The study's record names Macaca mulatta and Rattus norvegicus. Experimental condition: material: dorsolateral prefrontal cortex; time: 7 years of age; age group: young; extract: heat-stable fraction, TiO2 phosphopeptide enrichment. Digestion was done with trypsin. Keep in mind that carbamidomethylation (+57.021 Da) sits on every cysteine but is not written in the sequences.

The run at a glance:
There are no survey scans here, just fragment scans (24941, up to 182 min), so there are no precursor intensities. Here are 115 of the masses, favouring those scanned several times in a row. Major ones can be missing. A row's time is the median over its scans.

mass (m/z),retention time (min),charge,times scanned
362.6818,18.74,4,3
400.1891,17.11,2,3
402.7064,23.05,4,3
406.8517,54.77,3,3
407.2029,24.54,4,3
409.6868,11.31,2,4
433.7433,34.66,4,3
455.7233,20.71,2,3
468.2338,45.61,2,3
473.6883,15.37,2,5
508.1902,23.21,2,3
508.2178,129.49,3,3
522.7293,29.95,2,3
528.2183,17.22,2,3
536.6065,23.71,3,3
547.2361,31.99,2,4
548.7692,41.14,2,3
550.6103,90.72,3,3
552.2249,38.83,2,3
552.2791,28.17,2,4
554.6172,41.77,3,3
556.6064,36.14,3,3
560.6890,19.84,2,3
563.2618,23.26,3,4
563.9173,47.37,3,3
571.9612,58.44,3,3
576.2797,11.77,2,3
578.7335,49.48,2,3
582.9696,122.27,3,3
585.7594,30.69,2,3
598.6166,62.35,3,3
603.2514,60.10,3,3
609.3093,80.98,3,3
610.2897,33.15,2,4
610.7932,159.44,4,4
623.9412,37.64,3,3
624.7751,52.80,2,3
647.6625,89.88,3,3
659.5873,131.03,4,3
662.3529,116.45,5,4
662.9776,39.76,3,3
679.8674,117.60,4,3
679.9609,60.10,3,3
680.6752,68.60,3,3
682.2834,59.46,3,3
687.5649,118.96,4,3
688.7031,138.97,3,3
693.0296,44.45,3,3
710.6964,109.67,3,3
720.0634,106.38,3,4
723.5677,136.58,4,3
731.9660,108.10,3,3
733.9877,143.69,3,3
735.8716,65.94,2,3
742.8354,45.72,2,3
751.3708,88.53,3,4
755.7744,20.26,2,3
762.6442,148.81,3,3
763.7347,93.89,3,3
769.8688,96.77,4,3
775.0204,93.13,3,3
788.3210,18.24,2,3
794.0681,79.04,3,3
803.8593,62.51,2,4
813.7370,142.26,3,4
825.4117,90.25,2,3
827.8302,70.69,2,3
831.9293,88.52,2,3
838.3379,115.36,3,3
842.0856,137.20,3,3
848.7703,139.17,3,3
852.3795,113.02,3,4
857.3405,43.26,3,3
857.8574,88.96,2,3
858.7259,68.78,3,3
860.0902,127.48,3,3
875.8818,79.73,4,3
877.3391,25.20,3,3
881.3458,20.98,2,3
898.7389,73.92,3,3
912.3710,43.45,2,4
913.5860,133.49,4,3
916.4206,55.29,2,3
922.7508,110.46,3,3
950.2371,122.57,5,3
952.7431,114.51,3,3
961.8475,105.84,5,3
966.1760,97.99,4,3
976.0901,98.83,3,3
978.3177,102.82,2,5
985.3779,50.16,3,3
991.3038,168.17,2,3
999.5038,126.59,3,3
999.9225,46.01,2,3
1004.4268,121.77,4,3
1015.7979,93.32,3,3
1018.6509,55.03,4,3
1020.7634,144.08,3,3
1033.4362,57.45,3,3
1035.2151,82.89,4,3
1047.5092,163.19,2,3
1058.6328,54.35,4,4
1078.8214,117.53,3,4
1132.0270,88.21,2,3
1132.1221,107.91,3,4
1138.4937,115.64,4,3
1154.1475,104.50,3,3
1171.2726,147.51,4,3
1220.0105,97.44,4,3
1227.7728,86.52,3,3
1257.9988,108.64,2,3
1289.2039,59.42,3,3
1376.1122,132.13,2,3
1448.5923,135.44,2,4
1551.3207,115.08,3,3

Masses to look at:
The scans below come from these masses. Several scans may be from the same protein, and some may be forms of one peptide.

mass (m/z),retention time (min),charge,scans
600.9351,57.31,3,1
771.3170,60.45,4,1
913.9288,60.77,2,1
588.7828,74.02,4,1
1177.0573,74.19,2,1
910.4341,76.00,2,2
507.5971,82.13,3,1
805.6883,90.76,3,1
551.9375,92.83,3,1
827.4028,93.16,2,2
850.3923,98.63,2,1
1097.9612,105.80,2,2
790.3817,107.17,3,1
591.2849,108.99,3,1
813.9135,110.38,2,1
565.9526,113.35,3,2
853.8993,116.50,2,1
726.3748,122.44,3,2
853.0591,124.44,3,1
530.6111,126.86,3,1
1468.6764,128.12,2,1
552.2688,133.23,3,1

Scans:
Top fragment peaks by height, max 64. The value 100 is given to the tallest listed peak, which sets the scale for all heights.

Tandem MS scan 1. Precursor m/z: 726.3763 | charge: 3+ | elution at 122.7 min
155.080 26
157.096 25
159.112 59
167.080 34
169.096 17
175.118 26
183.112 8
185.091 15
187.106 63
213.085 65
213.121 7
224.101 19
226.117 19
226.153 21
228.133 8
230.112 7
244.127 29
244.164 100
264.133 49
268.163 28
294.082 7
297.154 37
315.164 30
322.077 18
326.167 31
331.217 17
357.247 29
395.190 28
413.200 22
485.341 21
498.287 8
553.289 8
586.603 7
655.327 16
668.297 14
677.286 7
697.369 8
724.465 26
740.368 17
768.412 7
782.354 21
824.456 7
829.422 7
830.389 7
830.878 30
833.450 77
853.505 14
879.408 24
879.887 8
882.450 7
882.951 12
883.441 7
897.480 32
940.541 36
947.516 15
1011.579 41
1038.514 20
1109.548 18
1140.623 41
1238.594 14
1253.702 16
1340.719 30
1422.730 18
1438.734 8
Candidate: VSVGAPDLSLEASEGS(ph)IKLPK (prob. 0.98)
Fragment ions: 244.164 (y2), 833.450 (y16-H3PO4++), 213.085 (internal-PD), 187.106 (b2), 159.112 (a2), 1011.579 (y10-H3PO4), 1140.623 (y11-H3PO4), 940.541 (y9-H3PO4), 897.480 (y18-H3PO4++), 326.167 (internal-PDL), 1340.719 (y13-H3PO4), 315.164 (internal-SVGA), 357.247 (y3), 244.127 (internal-SVG), 268.163 (b3-H2O), 724.465 (y7-H3PO4), 157.096 (internal-VG), 413.200 (internal-PDLS), 226.153 (y2-H2O), 485.341 (y4), 1038.514 (y9), 226.117 (internal-GAP), 1109.548 (y10), 169.096 (b2-H2O), 655.327 (internal-PDLSLE), 1253.702 (y12-H3PO4), 185.091 (internal-PD-CO), 1238.594 (y11), 853.505 (y8-H3PO4), 228.133 (internal-VGA)

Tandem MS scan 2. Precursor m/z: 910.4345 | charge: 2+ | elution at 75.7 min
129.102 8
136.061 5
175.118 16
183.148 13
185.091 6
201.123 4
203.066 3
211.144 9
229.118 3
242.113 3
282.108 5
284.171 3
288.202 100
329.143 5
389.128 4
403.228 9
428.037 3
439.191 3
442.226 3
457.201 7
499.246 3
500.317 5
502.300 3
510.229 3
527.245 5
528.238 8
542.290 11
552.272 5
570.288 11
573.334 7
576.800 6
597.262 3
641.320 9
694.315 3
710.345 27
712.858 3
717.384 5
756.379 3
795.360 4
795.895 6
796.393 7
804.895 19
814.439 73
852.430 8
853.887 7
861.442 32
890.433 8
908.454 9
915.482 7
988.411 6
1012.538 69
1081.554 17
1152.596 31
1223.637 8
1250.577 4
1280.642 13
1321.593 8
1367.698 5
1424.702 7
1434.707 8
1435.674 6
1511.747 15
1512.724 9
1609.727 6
Candidate: LPSGSGAAS(ph)PTPGSAVDIR (prob. 0.99)
Fragment ions: 288.202 (y2), 814.439 (y8), 1012.538 (y10), 861.442 (parent-H3PO4++), 1152.596 (y12-H3PO4), 710.345 (b9-H3PO4), 804.895 (y18-H3PO4++), 1081.554 (y11-H3PO4), 175.118 (y1), 1511.747 (y17-H3PO4), 1280.642 (y14-H3PO4), 183.148 (a2), 542.290 (a7), 570.288 (b7), 641.320 (b8), 403.228 (y3), 908.454 (b11-H3PO4), 211.144 (b2), 1223.637 (y13-H3PO4), 1434.707 (b17-H3PO4), 1321.593 (y13), 915.482 (y9), 457.201 (internal-PSGSGA), 573.334 (y5), 853.887 (y18++), 1424.702 (y16-H3PO4), 988.411 (b11-H2O), 1609.727 (y17), 576.800 (y12-H3PO4++), 185.091 (internal-PS), 329.143 (internal-PSGS), 552.272 (b7-H2O), 527.245 (internal-PGSAVD), 1367.698 (y15-H3PO4), 717.384 (y7), 1250.577 (y12), 201.123 (internal-DI-CO), 756.379 (y17-H3PO4++), 229.118 (internal-DI), 242.113 (internal-PSG), 712.858 (y16-H3PO4++), 502.300 (y4), 442.226 (b5), 499.246 (b6)

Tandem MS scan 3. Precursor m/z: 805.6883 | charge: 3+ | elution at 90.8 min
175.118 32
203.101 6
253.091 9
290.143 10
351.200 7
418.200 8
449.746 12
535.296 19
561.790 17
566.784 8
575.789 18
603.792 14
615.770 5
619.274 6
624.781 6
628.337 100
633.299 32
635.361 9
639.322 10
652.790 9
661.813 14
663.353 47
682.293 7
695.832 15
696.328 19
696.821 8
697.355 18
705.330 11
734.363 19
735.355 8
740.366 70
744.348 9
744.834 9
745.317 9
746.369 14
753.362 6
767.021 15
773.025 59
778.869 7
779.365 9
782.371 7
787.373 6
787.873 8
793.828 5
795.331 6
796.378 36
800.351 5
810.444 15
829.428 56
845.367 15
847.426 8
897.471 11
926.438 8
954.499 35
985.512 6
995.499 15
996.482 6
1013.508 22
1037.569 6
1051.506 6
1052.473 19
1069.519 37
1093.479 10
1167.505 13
Candidate: (pyro)-QPGLRQPS(ph)PSHDGSLS(ph)PLQDR (prob. 0.99)
Fragment ions: 628.337 (y5), 773.025 (parent-H3PO4+++), 829.428 (b8-H3PO4), 663.353 (b6), 1069.519 (y10-H3PO4), 954.499 (y9-H3PO4), 175.118 (y1), 633.299 (b12-H3PO4++), 1013.508 (b10-H3PO4), 696.328 (y13-H3PO4++ M+1), 535.296 (b5), 1052.473 (y9), 575.789 (b11-H3PO4++), 697.355 (y6-H3PO4), 810.444 (y7-H3PO4), 695.832 (y13-H3PO4++), 845.367 (b16-H3PO4++), 661.813 (b13-H3PO4++), 603.792 (y11-H3PO4++), 1167.505 (y10), 897.471 (y8-H3PO4), 705.330 (b14-H3PO4++), 290.143 (y2), 1093.479 (b10-H2O), 744.834 (y13++), 652.790 (y11++), 745.317 (b14-H2O++), 635.361 (a6), 253.091 (internal-HD), 418.200 (y3), 682.293 (b12++), 795.331 (y6), 624.781 (b11++), 615.770 (b11-H2O++)

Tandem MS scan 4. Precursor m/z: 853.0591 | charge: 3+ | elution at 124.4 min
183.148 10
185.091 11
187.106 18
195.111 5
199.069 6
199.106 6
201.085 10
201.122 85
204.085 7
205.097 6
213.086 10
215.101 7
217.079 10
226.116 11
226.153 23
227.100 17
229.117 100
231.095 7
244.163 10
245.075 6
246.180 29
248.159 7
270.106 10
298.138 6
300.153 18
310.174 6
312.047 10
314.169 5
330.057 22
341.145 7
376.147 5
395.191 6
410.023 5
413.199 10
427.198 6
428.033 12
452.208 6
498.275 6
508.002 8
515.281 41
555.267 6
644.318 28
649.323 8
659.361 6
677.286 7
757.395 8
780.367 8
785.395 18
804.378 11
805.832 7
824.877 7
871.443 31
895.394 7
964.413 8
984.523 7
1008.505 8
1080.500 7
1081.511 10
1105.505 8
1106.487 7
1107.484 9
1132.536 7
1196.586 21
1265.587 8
Candidate: VEAPSLDVHMDS(ph)PDINIEGPDVK (prob. 0.85)
Fragment ions: 229.117 (b2), 201.122 (a2), 515.281 (y5), 871.443 (y8), 246.180 (y2), 644.318 (y6), 187.106 (internal-DV-CO), 300.153 (b3), 185.091 (internal-PS), 201.085 (internal-EA), 270.106 (internal-GPD), 413.199 (internal-PSLD), 213.086 (internal-PD), 1107.484 (b21-H3PO4++), 649.323 (internal-PSLDVH), 757.395 (y7), 215.101 (internal-DV), 984.523 (y9), 1080.500 (y20-H3PO4++), 824.877 (y15-H3PO4++), 298.138 (internal-EAP)

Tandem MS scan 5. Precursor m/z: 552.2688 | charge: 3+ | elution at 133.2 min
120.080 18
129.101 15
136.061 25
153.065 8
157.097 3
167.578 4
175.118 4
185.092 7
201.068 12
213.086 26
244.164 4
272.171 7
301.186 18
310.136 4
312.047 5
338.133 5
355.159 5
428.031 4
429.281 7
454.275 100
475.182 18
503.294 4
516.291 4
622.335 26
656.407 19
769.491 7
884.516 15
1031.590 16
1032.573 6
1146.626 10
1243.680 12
Candidate: IS(ph)MPDFDLNLKGPK (prob. 0.99)
Fragment ions: 622.335 (y11++), 656.407 (y6), 120.080 (immonium F), 301.186 (y3), 475.182 (internal-PDFD), 1031.590 (y9), 129.101 (y1-H2O), 884.516 (y8), 429.281 (y4), 769.491 (y7), 244.164 (y2), 516.291 (y9++)

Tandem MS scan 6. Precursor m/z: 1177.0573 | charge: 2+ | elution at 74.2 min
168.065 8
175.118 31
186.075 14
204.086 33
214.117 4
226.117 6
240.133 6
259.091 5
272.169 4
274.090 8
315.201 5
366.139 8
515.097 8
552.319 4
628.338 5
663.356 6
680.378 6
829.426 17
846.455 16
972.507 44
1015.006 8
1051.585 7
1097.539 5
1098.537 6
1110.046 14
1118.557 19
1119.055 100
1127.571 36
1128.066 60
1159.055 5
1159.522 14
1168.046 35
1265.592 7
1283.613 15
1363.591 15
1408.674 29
Candidate: QPGLRQPS(ph)PSHDGSLSPLQDR selected as M+1 (prob. 0.90)
Fragment ions: 1128.066 (parent-H3PO4++ M+1), 972.507 (y9), 1127.571 (parent-H3PO4++), 1168.046 (parent-NH3++), 175.118 (y1), 1408.674 (y13), 846.455 (b8-H3PO4), 1015.006 (y19-H3PO4++), 226.117 (b2), 680.378 (b6), 663.356 (b6-NH3), 628.338 (y5), 552.319 (b5)

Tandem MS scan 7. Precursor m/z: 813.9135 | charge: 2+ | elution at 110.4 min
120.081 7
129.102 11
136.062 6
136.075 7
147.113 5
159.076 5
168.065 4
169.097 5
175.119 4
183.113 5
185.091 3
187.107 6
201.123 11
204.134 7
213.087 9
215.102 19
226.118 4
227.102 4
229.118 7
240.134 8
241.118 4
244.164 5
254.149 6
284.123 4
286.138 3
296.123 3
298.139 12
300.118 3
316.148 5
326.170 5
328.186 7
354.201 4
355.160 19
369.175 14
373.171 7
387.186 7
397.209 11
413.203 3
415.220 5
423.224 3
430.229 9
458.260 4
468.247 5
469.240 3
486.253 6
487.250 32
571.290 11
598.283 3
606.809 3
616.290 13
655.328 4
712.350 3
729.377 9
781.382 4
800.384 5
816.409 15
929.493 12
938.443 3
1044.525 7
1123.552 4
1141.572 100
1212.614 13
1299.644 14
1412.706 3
Candidate: VDLSAPDLSLEGPEGK (prob. 0.99)
Fragment ions: 1141.572 (y11), 487.250 (y5), 215.102 (b2), 816.409 (y8), 1299.644 (y13), 1212.614 (y12), 616.290 (y6), 929.493 (y9), 129.102 (y1-H2O), 201.123 (internal-LS), 397.209 (b4-H2O), 571.290 (y11++), 430.229 (y4), 213.087 (internal-PD), 729.377 (y7), 387.186 (internal-DLSA), 328.186 (b3), 204.134 (y2), 1044.525 (y10), 229.118 (internal-DL), 486.253 (b5), 187.107 (a2), 183.113 (internal-LS-H2O), 415.220 (b4), 316.148 (y3-NH3), 468.247 (b5-H2O), 159.076 (internal-SA), 169.097 (internal-AP), 147.113 (y1), 326.170 (internal-PDL), 1123.552 (y11-H2O), 227.102 (internal-PE), 655.328 (internal-PDLSLE), 284.123 (internal-APD), 458.260 (a5), 469.240 (y5-H2O), 185.091 (internal-PD-CO), 413.203 (y4-NH3), 598.283 (y6-H2O), 606.809 (y12++), 712.350 (y7-NH3)

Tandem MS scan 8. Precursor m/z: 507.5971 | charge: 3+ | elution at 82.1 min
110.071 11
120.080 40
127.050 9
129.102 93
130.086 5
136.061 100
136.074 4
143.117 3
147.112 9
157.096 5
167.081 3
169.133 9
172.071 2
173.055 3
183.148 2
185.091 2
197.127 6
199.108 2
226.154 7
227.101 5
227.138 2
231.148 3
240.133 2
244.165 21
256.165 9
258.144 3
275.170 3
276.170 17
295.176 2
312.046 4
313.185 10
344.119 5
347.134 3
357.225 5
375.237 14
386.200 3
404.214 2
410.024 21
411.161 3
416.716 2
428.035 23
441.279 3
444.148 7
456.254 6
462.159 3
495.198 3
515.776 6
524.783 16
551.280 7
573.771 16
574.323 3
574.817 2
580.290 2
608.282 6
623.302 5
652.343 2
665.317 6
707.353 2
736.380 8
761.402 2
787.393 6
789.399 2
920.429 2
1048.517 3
Candidate: FKVPEMHLKS(ph)PK (prob. 0.99)
Fragment ions: 129.102 (y1-H2O), 120.080 (immonium F), 244.165 (y2), 276.170 (b2), 573.771 (y9++), 524.783 (y9-H3PO4++), 375.237 (b3), 110.071 (immonium H), 313.185 (y3-H3PO4), 147.112 (y1), 736.380 (internal-PEMHLK), 226.154 (y2-H2O), 608.282 (internal-PEMHL), 357.225 (b3-H2O), 130.086 (y1-NH3), 623.302 (y10++), 157.096 (y3-H3PO4++), 386.200 (y6-H2O++), 574.323 (y10-H3PO4++), 495.198 (internal-PEMH), 441.279 (y4-H3PO4), 411.161 (y3), 227.138 (y2-NH3), 920.429 (y7), 652.343 (y5), 789.399 (y6)

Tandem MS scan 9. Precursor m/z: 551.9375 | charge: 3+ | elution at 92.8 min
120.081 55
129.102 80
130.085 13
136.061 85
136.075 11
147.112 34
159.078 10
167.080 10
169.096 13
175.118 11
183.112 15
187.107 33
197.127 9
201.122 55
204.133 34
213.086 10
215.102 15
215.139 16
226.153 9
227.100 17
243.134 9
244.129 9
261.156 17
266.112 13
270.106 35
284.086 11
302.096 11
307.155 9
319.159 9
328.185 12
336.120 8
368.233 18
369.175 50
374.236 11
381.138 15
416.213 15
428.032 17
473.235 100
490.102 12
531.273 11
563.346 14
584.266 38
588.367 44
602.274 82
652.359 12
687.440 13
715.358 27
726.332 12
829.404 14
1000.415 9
Candidate: VDIEGPDVNIEGPDGK (prob. 0.99)
Fragment ions: 473.235 (y5), 602.274 (y6), 129.102 (y1-H2O), 369.175 (internal-GPDV), 584.266 (y6-H2O), 270.106 (internal-GPD), 147.112 (y1), 204.133 (y2), 187.107 (a2), 715.358 (y7), 416.213 (y4), 215.102 (b2), 829.404 (y8), 130.085 (y1-NH3), 726.332 (b7), 328.185 (b3), 319.159 (y3)
Likely also present: EGDIVTLINK/2 at m/z 551.31, with 261.156 (y2), 302.096 (b3), 374.236 (y3), 588.367 (y5), 687.440 (y6)

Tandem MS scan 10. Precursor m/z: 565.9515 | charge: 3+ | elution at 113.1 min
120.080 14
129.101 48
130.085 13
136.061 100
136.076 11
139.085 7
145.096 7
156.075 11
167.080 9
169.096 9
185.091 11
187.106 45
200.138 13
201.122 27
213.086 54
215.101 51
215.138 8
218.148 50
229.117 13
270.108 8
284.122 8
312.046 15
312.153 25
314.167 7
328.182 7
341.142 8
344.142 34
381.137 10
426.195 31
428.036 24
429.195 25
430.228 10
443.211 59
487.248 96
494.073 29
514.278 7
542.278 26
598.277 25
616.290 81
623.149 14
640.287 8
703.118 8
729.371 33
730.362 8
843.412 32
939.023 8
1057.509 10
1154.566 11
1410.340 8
Candidate: VDVEVPDVNIEGPDAK (prob. 0.85)
Fragment ions: 487.248 (y5), 616.290 (y6), 443.211 (b4), 213.086 (internal-PD), 215.101 (b2), 218.148 (y2), 129.101 (y1-H2O), 187.106 (a2), 344.142 (internal-DVE), 729.371 (y7), 843.412 (y8), 426.195 (internal-PDVN), 201.122 (y2-NH3), 542.278 (b5), 598.277 (y6-H2O), 312.153 (internal-VPD), 130.085 (y1-NH3), 200.138 (y2-H2O), 229.117 (internal-VE), 185.091 (internal-PD-CO), 1154.566 (y11), 430.228 (y4), 1057.509 (y10), 341.142 (internal-GPDA), 270.108 (internal-GPD), 284.122 (internal-EGP), 328.182 (internal-VEV), 314.167 (b3)

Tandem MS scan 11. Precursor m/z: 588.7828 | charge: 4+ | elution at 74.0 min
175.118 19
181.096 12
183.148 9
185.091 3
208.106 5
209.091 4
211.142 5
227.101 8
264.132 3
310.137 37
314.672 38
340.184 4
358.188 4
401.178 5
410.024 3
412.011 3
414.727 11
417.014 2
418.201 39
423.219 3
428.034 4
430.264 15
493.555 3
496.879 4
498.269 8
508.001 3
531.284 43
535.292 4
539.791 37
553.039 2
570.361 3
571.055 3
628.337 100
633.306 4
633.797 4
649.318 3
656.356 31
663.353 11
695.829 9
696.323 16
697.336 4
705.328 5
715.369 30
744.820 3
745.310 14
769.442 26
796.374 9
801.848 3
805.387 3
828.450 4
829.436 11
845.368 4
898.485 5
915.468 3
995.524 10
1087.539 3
Against scan 3, the neutral mass is about 62.94 Da lighter. Recurring here: scan 3's y1, y3, y5 and y13++.
Candidate: QPGLRQPSPS(ph)HDGSLSPLQDR (prob. 0.55); QPGLRQPS(ph)PSHDGSLSPLQDR (prob. 0.20); QPGLRQPSPSHDGS(ph)LSPLQDR (prob. 0.15)
The peaks do not settle the modification site.
Fragment ions under the best match: 628.337 (y5), 531.284 (y4), 418.201 (y3), 314.672 (y5++), 715.369 (y6), 175.118 (y1), 663.353 (b6-NH3), 414.727 (y7++), 183.148 (internal-PL-CO), 695.829 (y13-H3PO4++), 208.106 (b2-H2O), 211.142 (internal-PL), 401.178 (y3-NH3), 828.450 (y7), 358.188 (y6++), 209.091 (b2-NH3), 496.879 (y13+++), 535.292 (b5-NH3), 185.091 (internal-PS), 1087.539 (y10), 744.820 (y13++)

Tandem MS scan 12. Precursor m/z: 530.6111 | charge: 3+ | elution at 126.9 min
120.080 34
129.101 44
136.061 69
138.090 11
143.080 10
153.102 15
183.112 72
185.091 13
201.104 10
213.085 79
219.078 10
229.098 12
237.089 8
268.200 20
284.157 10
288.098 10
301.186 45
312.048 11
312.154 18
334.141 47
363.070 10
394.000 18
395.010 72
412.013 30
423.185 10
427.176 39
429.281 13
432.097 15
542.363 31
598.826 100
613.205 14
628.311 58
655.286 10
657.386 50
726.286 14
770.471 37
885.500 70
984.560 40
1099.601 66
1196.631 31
Candidate: IS(ph)IPDVDLDLKGPK (prob. 0.99)
Fragment ions: 598.826 (y11++), 213.085 (internal-PD), 183.112 (b2-H3PO4), 885.500 (y8), 1099.601 (y10), 657.386 (y6), 301.186 (y3), 129.101 (y1-H2O), 984.560 (y9), 427.176 (internal-PDVD), 770.471 (y7), 1196.631 (y11), 542.363 (y5), 312.154 (internal-PDV), 185.091 (internal-PD-CO), 429.281 (y4), 655.286 (internal-PDVDLD), 284.157 (y3-NH3)

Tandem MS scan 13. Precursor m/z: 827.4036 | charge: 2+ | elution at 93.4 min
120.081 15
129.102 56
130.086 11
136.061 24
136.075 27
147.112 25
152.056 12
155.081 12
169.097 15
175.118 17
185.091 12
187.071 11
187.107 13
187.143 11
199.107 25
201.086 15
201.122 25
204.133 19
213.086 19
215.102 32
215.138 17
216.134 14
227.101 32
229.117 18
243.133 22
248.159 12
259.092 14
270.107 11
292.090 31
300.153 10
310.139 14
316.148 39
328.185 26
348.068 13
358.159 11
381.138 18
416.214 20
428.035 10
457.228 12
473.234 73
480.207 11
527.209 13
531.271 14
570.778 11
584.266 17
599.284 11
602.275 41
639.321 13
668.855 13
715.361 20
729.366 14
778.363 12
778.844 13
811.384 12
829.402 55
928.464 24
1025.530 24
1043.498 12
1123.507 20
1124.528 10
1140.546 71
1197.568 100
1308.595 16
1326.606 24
The same neutral mass as scan 9, in a different charge state. Shared peaks include that scan's b3, y1, y2, y4, y5, y6, y7 and y8.
Candidate: VDIEGPDVNIEGPDGK (prob. 0.99)
Fragment ions: 1197.568 (y12), 473.234 (y5), 1140.546 (y11), 129.102 (y1-H2O), 829.402 (y8), 602.275 (y6), 215.102 (b2), 328.185 (b3), 201.122 (internal-DI-CO), 147.112 (y1), 1326.606 (y13), 928.464 (y9), 243.133 (internal-IE), 416.214 (y4), 715.361 (y7), 204.133 (y2), 213.086 (internal-PD), 229.117 (internal-DI), 584.266 (y6-H2O), 215.138 (internal-IE-CO), 1308.595 (y13-H2O), 187.107 (a2), 457.228 (b4), 1043.498 (y10), 185.091 (internal-PD-CO), 155.081 (internal-GP), 811.384 (y8-H2O), 358.159 (internal-DIE), 187.071 (internal-EG), 599.284 (y12++), 130.086 (y1-NH3), 270.107 (internal-GPD), 570.778 (y11++), 300.153 (internal-IEG)

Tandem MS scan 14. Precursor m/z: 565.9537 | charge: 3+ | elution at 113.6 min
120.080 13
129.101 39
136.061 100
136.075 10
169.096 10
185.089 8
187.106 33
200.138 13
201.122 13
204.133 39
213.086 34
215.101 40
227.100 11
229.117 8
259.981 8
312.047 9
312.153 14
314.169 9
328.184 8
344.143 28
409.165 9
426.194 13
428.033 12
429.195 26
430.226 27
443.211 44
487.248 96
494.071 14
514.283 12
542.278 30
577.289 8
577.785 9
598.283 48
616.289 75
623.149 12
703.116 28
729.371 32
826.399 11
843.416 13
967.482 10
Candidate: not identified

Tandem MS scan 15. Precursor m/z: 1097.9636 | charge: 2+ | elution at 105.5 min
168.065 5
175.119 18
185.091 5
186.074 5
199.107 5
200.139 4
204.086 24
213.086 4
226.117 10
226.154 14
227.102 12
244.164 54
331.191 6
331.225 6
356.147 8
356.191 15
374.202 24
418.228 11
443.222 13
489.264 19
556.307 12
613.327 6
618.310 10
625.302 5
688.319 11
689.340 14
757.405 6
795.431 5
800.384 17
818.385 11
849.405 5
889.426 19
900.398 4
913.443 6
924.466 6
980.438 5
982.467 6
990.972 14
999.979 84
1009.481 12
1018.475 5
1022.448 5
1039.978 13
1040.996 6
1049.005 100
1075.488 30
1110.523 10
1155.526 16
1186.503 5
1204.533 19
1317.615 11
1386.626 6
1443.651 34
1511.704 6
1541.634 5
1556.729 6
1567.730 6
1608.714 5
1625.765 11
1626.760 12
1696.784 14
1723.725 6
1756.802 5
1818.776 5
Candidate: SSKAS(ph)LGS(ph)LEGEAEAEASSPK (prob. 0.95)
Fragment ions: 244.164 (y2), 1443.651 (y15-H3PO4), 1075.488 (y11), 374.202 (b4), 1204.533 (y12), 889.426 (y9), 489.264 (y5), 800.384 (y8-H2O), 356.191 (b4-H2O), 689.340 (y7), 226.154 (y2-H2O), 443.222 (b5-H3PO4), 556.307 (b6-H3PO4), 1317.615 (y13), 418.228 (y4), 818.385 (y8), 618.310 (y6), 613.327 (b7-H3PO4), 1723.725 (y17-H3PO4), 331.191 (y3), 1556.729 (y16-H3PO4), 1386.626 (y14-H3PO4), 1018.475 (y10), 1022.448 (b10-H3PO4), 1186.503 (y12-H2O), 185.091 (internal-SP), 1541.634 (y15), 200.139 (internal-KA)

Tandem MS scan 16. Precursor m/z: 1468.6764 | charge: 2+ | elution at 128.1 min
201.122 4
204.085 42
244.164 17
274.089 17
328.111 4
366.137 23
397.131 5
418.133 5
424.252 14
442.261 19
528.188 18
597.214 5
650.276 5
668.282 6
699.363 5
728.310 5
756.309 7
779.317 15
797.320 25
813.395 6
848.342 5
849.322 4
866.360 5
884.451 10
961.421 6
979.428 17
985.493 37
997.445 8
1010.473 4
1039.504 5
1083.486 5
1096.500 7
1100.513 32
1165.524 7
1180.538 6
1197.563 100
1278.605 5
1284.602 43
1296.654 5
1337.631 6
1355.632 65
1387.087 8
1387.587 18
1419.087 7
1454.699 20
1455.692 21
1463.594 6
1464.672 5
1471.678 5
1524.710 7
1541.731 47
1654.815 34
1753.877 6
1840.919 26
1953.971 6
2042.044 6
Candidate: unidentified

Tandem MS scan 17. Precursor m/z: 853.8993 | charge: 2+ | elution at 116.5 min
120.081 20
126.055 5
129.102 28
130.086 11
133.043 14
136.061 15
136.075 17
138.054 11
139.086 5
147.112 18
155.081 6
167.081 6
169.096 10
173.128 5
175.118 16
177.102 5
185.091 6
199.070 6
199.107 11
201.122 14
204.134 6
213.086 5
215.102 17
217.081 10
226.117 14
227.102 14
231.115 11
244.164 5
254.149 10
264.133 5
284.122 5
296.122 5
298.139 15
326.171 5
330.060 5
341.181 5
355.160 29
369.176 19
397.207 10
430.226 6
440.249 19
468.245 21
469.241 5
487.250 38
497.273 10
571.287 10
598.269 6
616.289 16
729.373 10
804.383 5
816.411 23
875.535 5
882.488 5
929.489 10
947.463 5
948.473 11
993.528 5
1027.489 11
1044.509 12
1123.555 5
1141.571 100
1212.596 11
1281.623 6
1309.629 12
Against scan 7, the neutral mass is about 79.97 Da heavier. Shared peaks include scan 7's y6, y7, y8, y9, y10, y11, y11++ and y12.
Candidate: VDLS(ph)APDLSLEGPEGK (prob. 0.99)
Fragment ions: 1141.571 (y11), 487.250 (y5), 129.102 (y1-H2O), 816.411 (y8), 468.245 (b5-H3PO4), 147.112 (y1), 215.102 (b2), 616.289 (y6), 227.102 (internal-PE), 201.122 (internal-LS), 1044.509 (y10), 199.107 (internal-PE-CO), 1212.596 (y12), 130.086 (y1-NH3), 1027.489 (y10-NH3), 397.207 (b4-H3PO4), 929.489 (y9), 729.373 (y7), 169.096 (internal-AP), 571.287 (y11++), 204.134 (y2), 155.081 (internal-GP), 1281.623 (y13-H3PO4), 185.091 (internal-PD-CO), 430.226 (y4), 598.269 (y6-H2O), 284.122 (internal-APD), 993.528 (b10-H3PO4), 326.171 (internal-PDL), 173.128 (internal-LS-CO), 213.086 (internal-PD), 469.241 (y5-H2O), 1123.555 (y11-H2O)

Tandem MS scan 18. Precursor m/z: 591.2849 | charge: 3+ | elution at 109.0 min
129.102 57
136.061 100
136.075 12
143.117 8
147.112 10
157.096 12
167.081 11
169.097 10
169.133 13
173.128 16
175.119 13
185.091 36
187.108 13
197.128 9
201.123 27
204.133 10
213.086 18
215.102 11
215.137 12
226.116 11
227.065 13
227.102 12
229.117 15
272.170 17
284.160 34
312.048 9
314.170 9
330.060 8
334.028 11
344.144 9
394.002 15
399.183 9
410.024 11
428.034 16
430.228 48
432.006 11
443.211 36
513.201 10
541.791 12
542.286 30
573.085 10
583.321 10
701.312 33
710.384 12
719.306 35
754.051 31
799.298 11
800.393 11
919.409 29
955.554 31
Candidate: VDVEVPDVSLECPEGK (prob. 0.99)
Fragment ions: 129.102 (y1-H2O), 430.228 (y4), 443.211 (b4), 719.306 (y6), 542.286 (b5), 919.409 (y8), 187.108 (a2), 215.102 (b2), 147.112 (y1), 204.133 (y2), 399.183 (internal-PDVS), 314.170 (b3), 344.144 (internal-DVE)

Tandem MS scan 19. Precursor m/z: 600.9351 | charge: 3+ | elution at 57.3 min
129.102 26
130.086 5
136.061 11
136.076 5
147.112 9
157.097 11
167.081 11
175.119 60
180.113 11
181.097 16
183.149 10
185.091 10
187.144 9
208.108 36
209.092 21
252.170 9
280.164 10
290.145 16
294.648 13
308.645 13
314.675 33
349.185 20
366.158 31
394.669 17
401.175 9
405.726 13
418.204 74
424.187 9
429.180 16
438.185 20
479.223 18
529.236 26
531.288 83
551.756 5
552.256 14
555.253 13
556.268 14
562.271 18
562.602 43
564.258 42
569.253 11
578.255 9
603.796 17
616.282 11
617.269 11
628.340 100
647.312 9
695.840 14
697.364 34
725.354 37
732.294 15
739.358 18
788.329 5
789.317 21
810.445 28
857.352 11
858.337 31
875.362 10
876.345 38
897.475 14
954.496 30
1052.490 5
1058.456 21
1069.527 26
Relative to scan 3, this peptide measures about 614.26 Da lighter. The peaks in common include that scan's y1, y2, y3 and y5.
Candidate: QPSPSHDGSLS(ph)PLQDR (prob. 0.99)
Fragment ions: 628.340 (y5), 531.288 (y4), 418.204 (y3), 175.119 (y1), 876.345 (b9-NH3), 208.108 (b2-H2O), 697.364 (y6-H3PO4), 314.675 (y5++), 366.158 (b7-H2O++), 954.496 (y9-H3PO4), 810.445 (y7-H3PO4), 1069.527 (y10-H3PO4), 789.317 (b8-NH3), 209.092 (b2-NH3), 438.185 (b9-H2O++), 349.185 (y6-H3PO4++), 479.223 (b5-H2O), 739.358 (y14-H3PO4++), 603.796 (y11-H3PO4++), 394.669 (b8-H2O++), 290.145 (y2), 732.294 (b7-NH3), 897.475 (y8-H3PO4), 695.840 (y13-H3PO4++), 405.726 (y7-H3PO4++), 308.645 (b6-H2O++), 167.081 (internal-PS-H2O), 157.097 (internal-PS-CO), 616.282 (b6-H2O), 617.269 (b6-NH3), 185.091 (internal-PS), 875.362 (b9-H2O), 401.175 (y3-NH3), 647.312 (y12-H3PO4++)

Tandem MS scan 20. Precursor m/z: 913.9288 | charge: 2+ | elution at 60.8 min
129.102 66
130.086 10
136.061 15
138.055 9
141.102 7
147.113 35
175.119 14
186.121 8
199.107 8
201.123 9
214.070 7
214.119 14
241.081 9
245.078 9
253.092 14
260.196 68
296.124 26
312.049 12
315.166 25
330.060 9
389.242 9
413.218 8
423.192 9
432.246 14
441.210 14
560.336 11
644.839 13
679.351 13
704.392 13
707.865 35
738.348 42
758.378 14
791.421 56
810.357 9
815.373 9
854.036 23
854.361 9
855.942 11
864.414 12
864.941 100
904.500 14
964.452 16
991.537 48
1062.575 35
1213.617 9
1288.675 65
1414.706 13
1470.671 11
Candidate: GGVTGS(ph)PEASISGSKGDLK (prob. 0.99)
Fragment ions: 864.941 (parent-H3PO4++), 260.196 (y2), 129.102 (y1-H2O), 1288.675 (y13), 791.421 (y8), 991.537 (y10), 738.348 (b9-H3PO4), 147.113 (y1), 707.865 (y15-H3PO4++), 1062.575 (y11), 315.166 (b4), 214.119 (b3), 441.210 (b6-H3PO4), 758.378 (y16-H3PO4++), 432.246 (y4), 904.500 (y9), 644.839 (y13++), 1414.706 (y15-H3PO4), 704.392 (y7), 679.351 (y14-H3PO4++), 560.336 (y5), 130.086 (y1-NH3), 201.123 (internal-VT), 186.121 (a3)

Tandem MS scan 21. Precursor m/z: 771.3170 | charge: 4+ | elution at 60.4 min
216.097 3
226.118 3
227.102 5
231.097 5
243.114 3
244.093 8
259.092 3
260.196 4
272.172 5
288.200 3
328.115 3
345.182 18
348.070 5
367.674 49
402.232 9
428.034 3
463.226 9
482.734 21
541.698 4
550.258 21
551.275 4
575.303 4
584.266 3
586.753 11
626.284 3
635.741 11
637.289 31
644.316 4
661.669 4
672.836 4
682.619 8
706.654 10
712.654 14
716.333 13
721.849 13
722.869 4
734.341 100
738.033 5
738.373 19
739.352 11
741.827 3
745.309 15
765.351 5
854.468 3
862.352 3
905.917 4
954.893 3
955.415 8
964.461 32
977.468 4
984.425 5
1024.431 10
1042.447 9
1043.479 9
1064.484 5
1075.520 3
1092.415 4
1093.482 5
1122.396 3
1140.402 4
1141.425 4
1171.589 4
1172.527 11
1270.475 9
Candidate: EDKS(ph)PSEESAPTTS(ph)PESVSGSVPSSGSSGR (prob. 0.45); EDKS(ph)PSEESAPTTSPES(ph)VSGSVPSSGSSGR (prob. 0.10); EDKSPS(ph)EESAPTTS(ph)PESVSGSVPSSGSSGR (prob. 0.10); EDKS(ph)PSEESAPTT(ph)SPESVSGSVPSSGSSGR (prob. 0.05)
The peaks do not settle the modification site.
Fragment ions under the best match: 734.341 (y8), 367.674 (y8++), 637.289 (y7), 550.258 (y6), 716.333 (y8-H2O), 463.226 (y5), 227.102 (internal-PE), 1064.484 (y12), 231.097 (internal-EE-CO), 977.468 (y11), 1140.402 (b10), 1122.396 (b10-H2O), 259.092 (internal-EE)

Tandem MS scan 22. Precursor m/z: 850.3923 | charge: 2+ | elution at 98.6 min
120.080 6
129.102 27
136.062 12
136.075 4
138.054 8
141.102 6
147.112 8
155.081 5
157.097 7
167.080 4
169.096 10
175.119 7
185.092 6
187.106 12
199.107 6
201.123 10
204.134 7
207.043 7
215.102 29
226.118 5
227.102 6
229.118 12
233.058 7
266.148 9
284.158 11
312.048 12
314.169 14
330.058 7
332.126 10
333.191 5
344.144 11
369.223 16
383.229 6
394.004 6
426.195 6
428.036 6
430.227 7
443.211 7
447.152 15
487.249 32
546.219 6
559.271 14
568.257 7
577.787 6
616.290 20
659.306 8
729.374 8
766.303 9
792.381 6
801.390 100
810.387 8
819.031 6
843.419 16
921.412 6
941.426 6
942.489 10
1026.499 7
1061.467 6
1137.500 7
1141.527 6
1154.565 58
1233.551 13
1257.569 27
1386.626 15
Candidate: EDSDVPDVNIEGPDAK (prob. 0.90)
Fragment ions: 1154.565 (y11), 487.249 (y5), 129.102 (y1-H2O), 616.290 (y6), 843.419 (y8), 201.123 (y2-NH3), 942.489 (y9), 729.374 (y7), 147.112 (y1), 430.227 (y4), 426.195 (internal-PDVN), 577.787 (y11++)

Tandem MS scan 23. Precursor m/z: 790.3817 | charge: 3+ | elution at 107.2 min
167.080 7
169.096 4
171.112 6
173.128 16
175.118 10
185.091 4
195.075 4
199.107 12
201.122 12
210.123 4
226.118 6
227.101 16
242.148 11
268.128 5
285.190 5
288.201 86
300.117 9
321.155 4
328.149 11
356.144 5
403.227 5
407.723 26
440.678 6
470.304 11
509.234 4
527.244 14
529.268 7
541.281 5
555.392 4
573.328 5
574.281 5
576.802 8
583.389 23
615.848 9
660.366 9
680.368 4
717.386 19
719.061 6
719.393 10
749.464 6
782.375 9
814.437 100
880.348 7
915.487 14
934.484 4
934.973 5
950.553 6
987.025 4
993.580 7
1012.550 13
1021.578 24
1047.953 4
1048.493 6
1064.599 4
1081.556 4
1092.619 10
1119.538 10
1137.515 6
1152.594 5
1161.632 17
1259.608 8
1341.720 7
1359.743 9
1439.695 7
Compared with scan 2, this peptide measures about 549.27 Da heavier. The peaks in common include that scan's y1, y2, y3, y5, y7, y8 and y9.
Candidate: TVIRLPS(ph)GSGAAS(ph)PTPGSAVDIR (prob. 0.65); TVIRLPSGS(ph)GAAS(ph)PTPGSAVDIR (prob. 0.35)
The peaks do not settle the modification site.
Fragment ions under the best match: 814.437 (y8), 288.201 (y2), 407.723 (y8++), 1021.578 (b11-H3PO4), 583.389 (b5), 717.386 (y7), 173.128 (a2), 527.244 (internal-PGSAVD), 915.487 (y9), 199.107 (internal-PT), 201.122 (b2), 470.304 (b4), 175.118 (y1), 1092.619 (b12-H3PO4), 660.366 (y6), 576.802 (y12-H3PO4++), 1259.608 (b13-H3PO4), 171.112 (internal-AV), 749.464 (b7-H3PO4), 1152.594 (y12-H3PO4), 573.328 (y5), 541.281 (y11-H3PO4++), 403.227 (y3), 1081.556 (y11-H3PO4), 555.392 (a5)

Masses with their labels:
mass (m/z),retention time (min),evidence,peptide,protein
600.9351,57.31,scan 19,QPSPSHDGSLS(ph)PLQDR,PPP1R14A
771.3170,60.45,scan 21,EDKS(ph)PSEESAPTTS(ph)PESVSGSVPSSGSSGR (only a guess),"RAD23A, if the peptide is right"
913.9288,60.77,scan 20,GGVTGS(ph)PEASISGSKGDLK,AHNAK
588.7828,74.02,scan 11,QPGLRQPSPS(ph)HDGSLSPLQDR (site uncertain),PPP1R14A
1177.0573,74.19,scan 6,QPGLRQPS(ph)PSHDGSLSPLQDR selected as M+1,PPP1R14A
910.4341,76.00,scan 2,LPSGSGAAS(ph)PTPGSAVDIR,AHNAK
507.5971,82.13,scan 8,FKVPEMHLKS(ph)PK,AHNAK
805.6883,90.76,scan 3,(pyro)-QPGLRQPS(ph)PSHDGSLS(ph)PLQDR,PPP1R14A
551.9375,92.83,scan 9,VDIEGPDVNIEGPDGK,AHNAK
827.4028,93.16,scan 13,VDIEGPDVNIEGPDGK,AHNAK
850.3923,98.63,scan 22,EDSDVPDVNIEGPDAK,a variant or close relative of AHNAK
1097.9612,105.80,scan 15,SSKAS(ph)LGS(ph)LEGEAEAEASSPK,AHNAK
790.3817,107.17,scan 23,TVIRLPS(ph)GSGAAS(ph)PTPGSAVDIR (site uncertain),AHNAK
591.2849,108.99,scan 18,VDVEVPDVSLECPEGK,AHNAK
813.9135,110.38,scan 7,VDLSAPDLSLEGPEGK,AHNAK
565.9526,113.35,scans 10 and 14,VDVEVPDVNIEGPDAK,AHNAK
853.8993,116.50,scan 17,VDLS(ph)APDLSLEGPEGK,AHNAK
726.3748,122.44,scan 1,VSVGAPDLSLEASEGS(ph)IKLPK,AHNAK
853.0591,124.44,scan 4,VEAPSLDVHMDS(ph)PDINIEGPDVK,AHNAK
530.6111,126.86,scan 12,IS(ph)IPDVDLDLKGPK,AHNAK
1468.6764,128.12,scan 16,unlabelled,-
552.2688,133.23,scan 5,IS(ph)MPDFDLNLKGPK,AHNAK

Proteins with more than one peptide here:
- Scans 1, 2, 4, 5, 7, 8, 9, 10, 12, 13, 15, 17, 18, 20, 22 and 23: 14 peptides of AHNAK nucleoprotein (AHNAK, F6S2X3) or of its close relatives.
- Scans 3, 6, 11 and 19: 2 peptides of Protein phosphatase 1 regulatory subunit 14 (PPP1R14A, F6XFX8). These scans cover residues 121-141 of its 147 residues.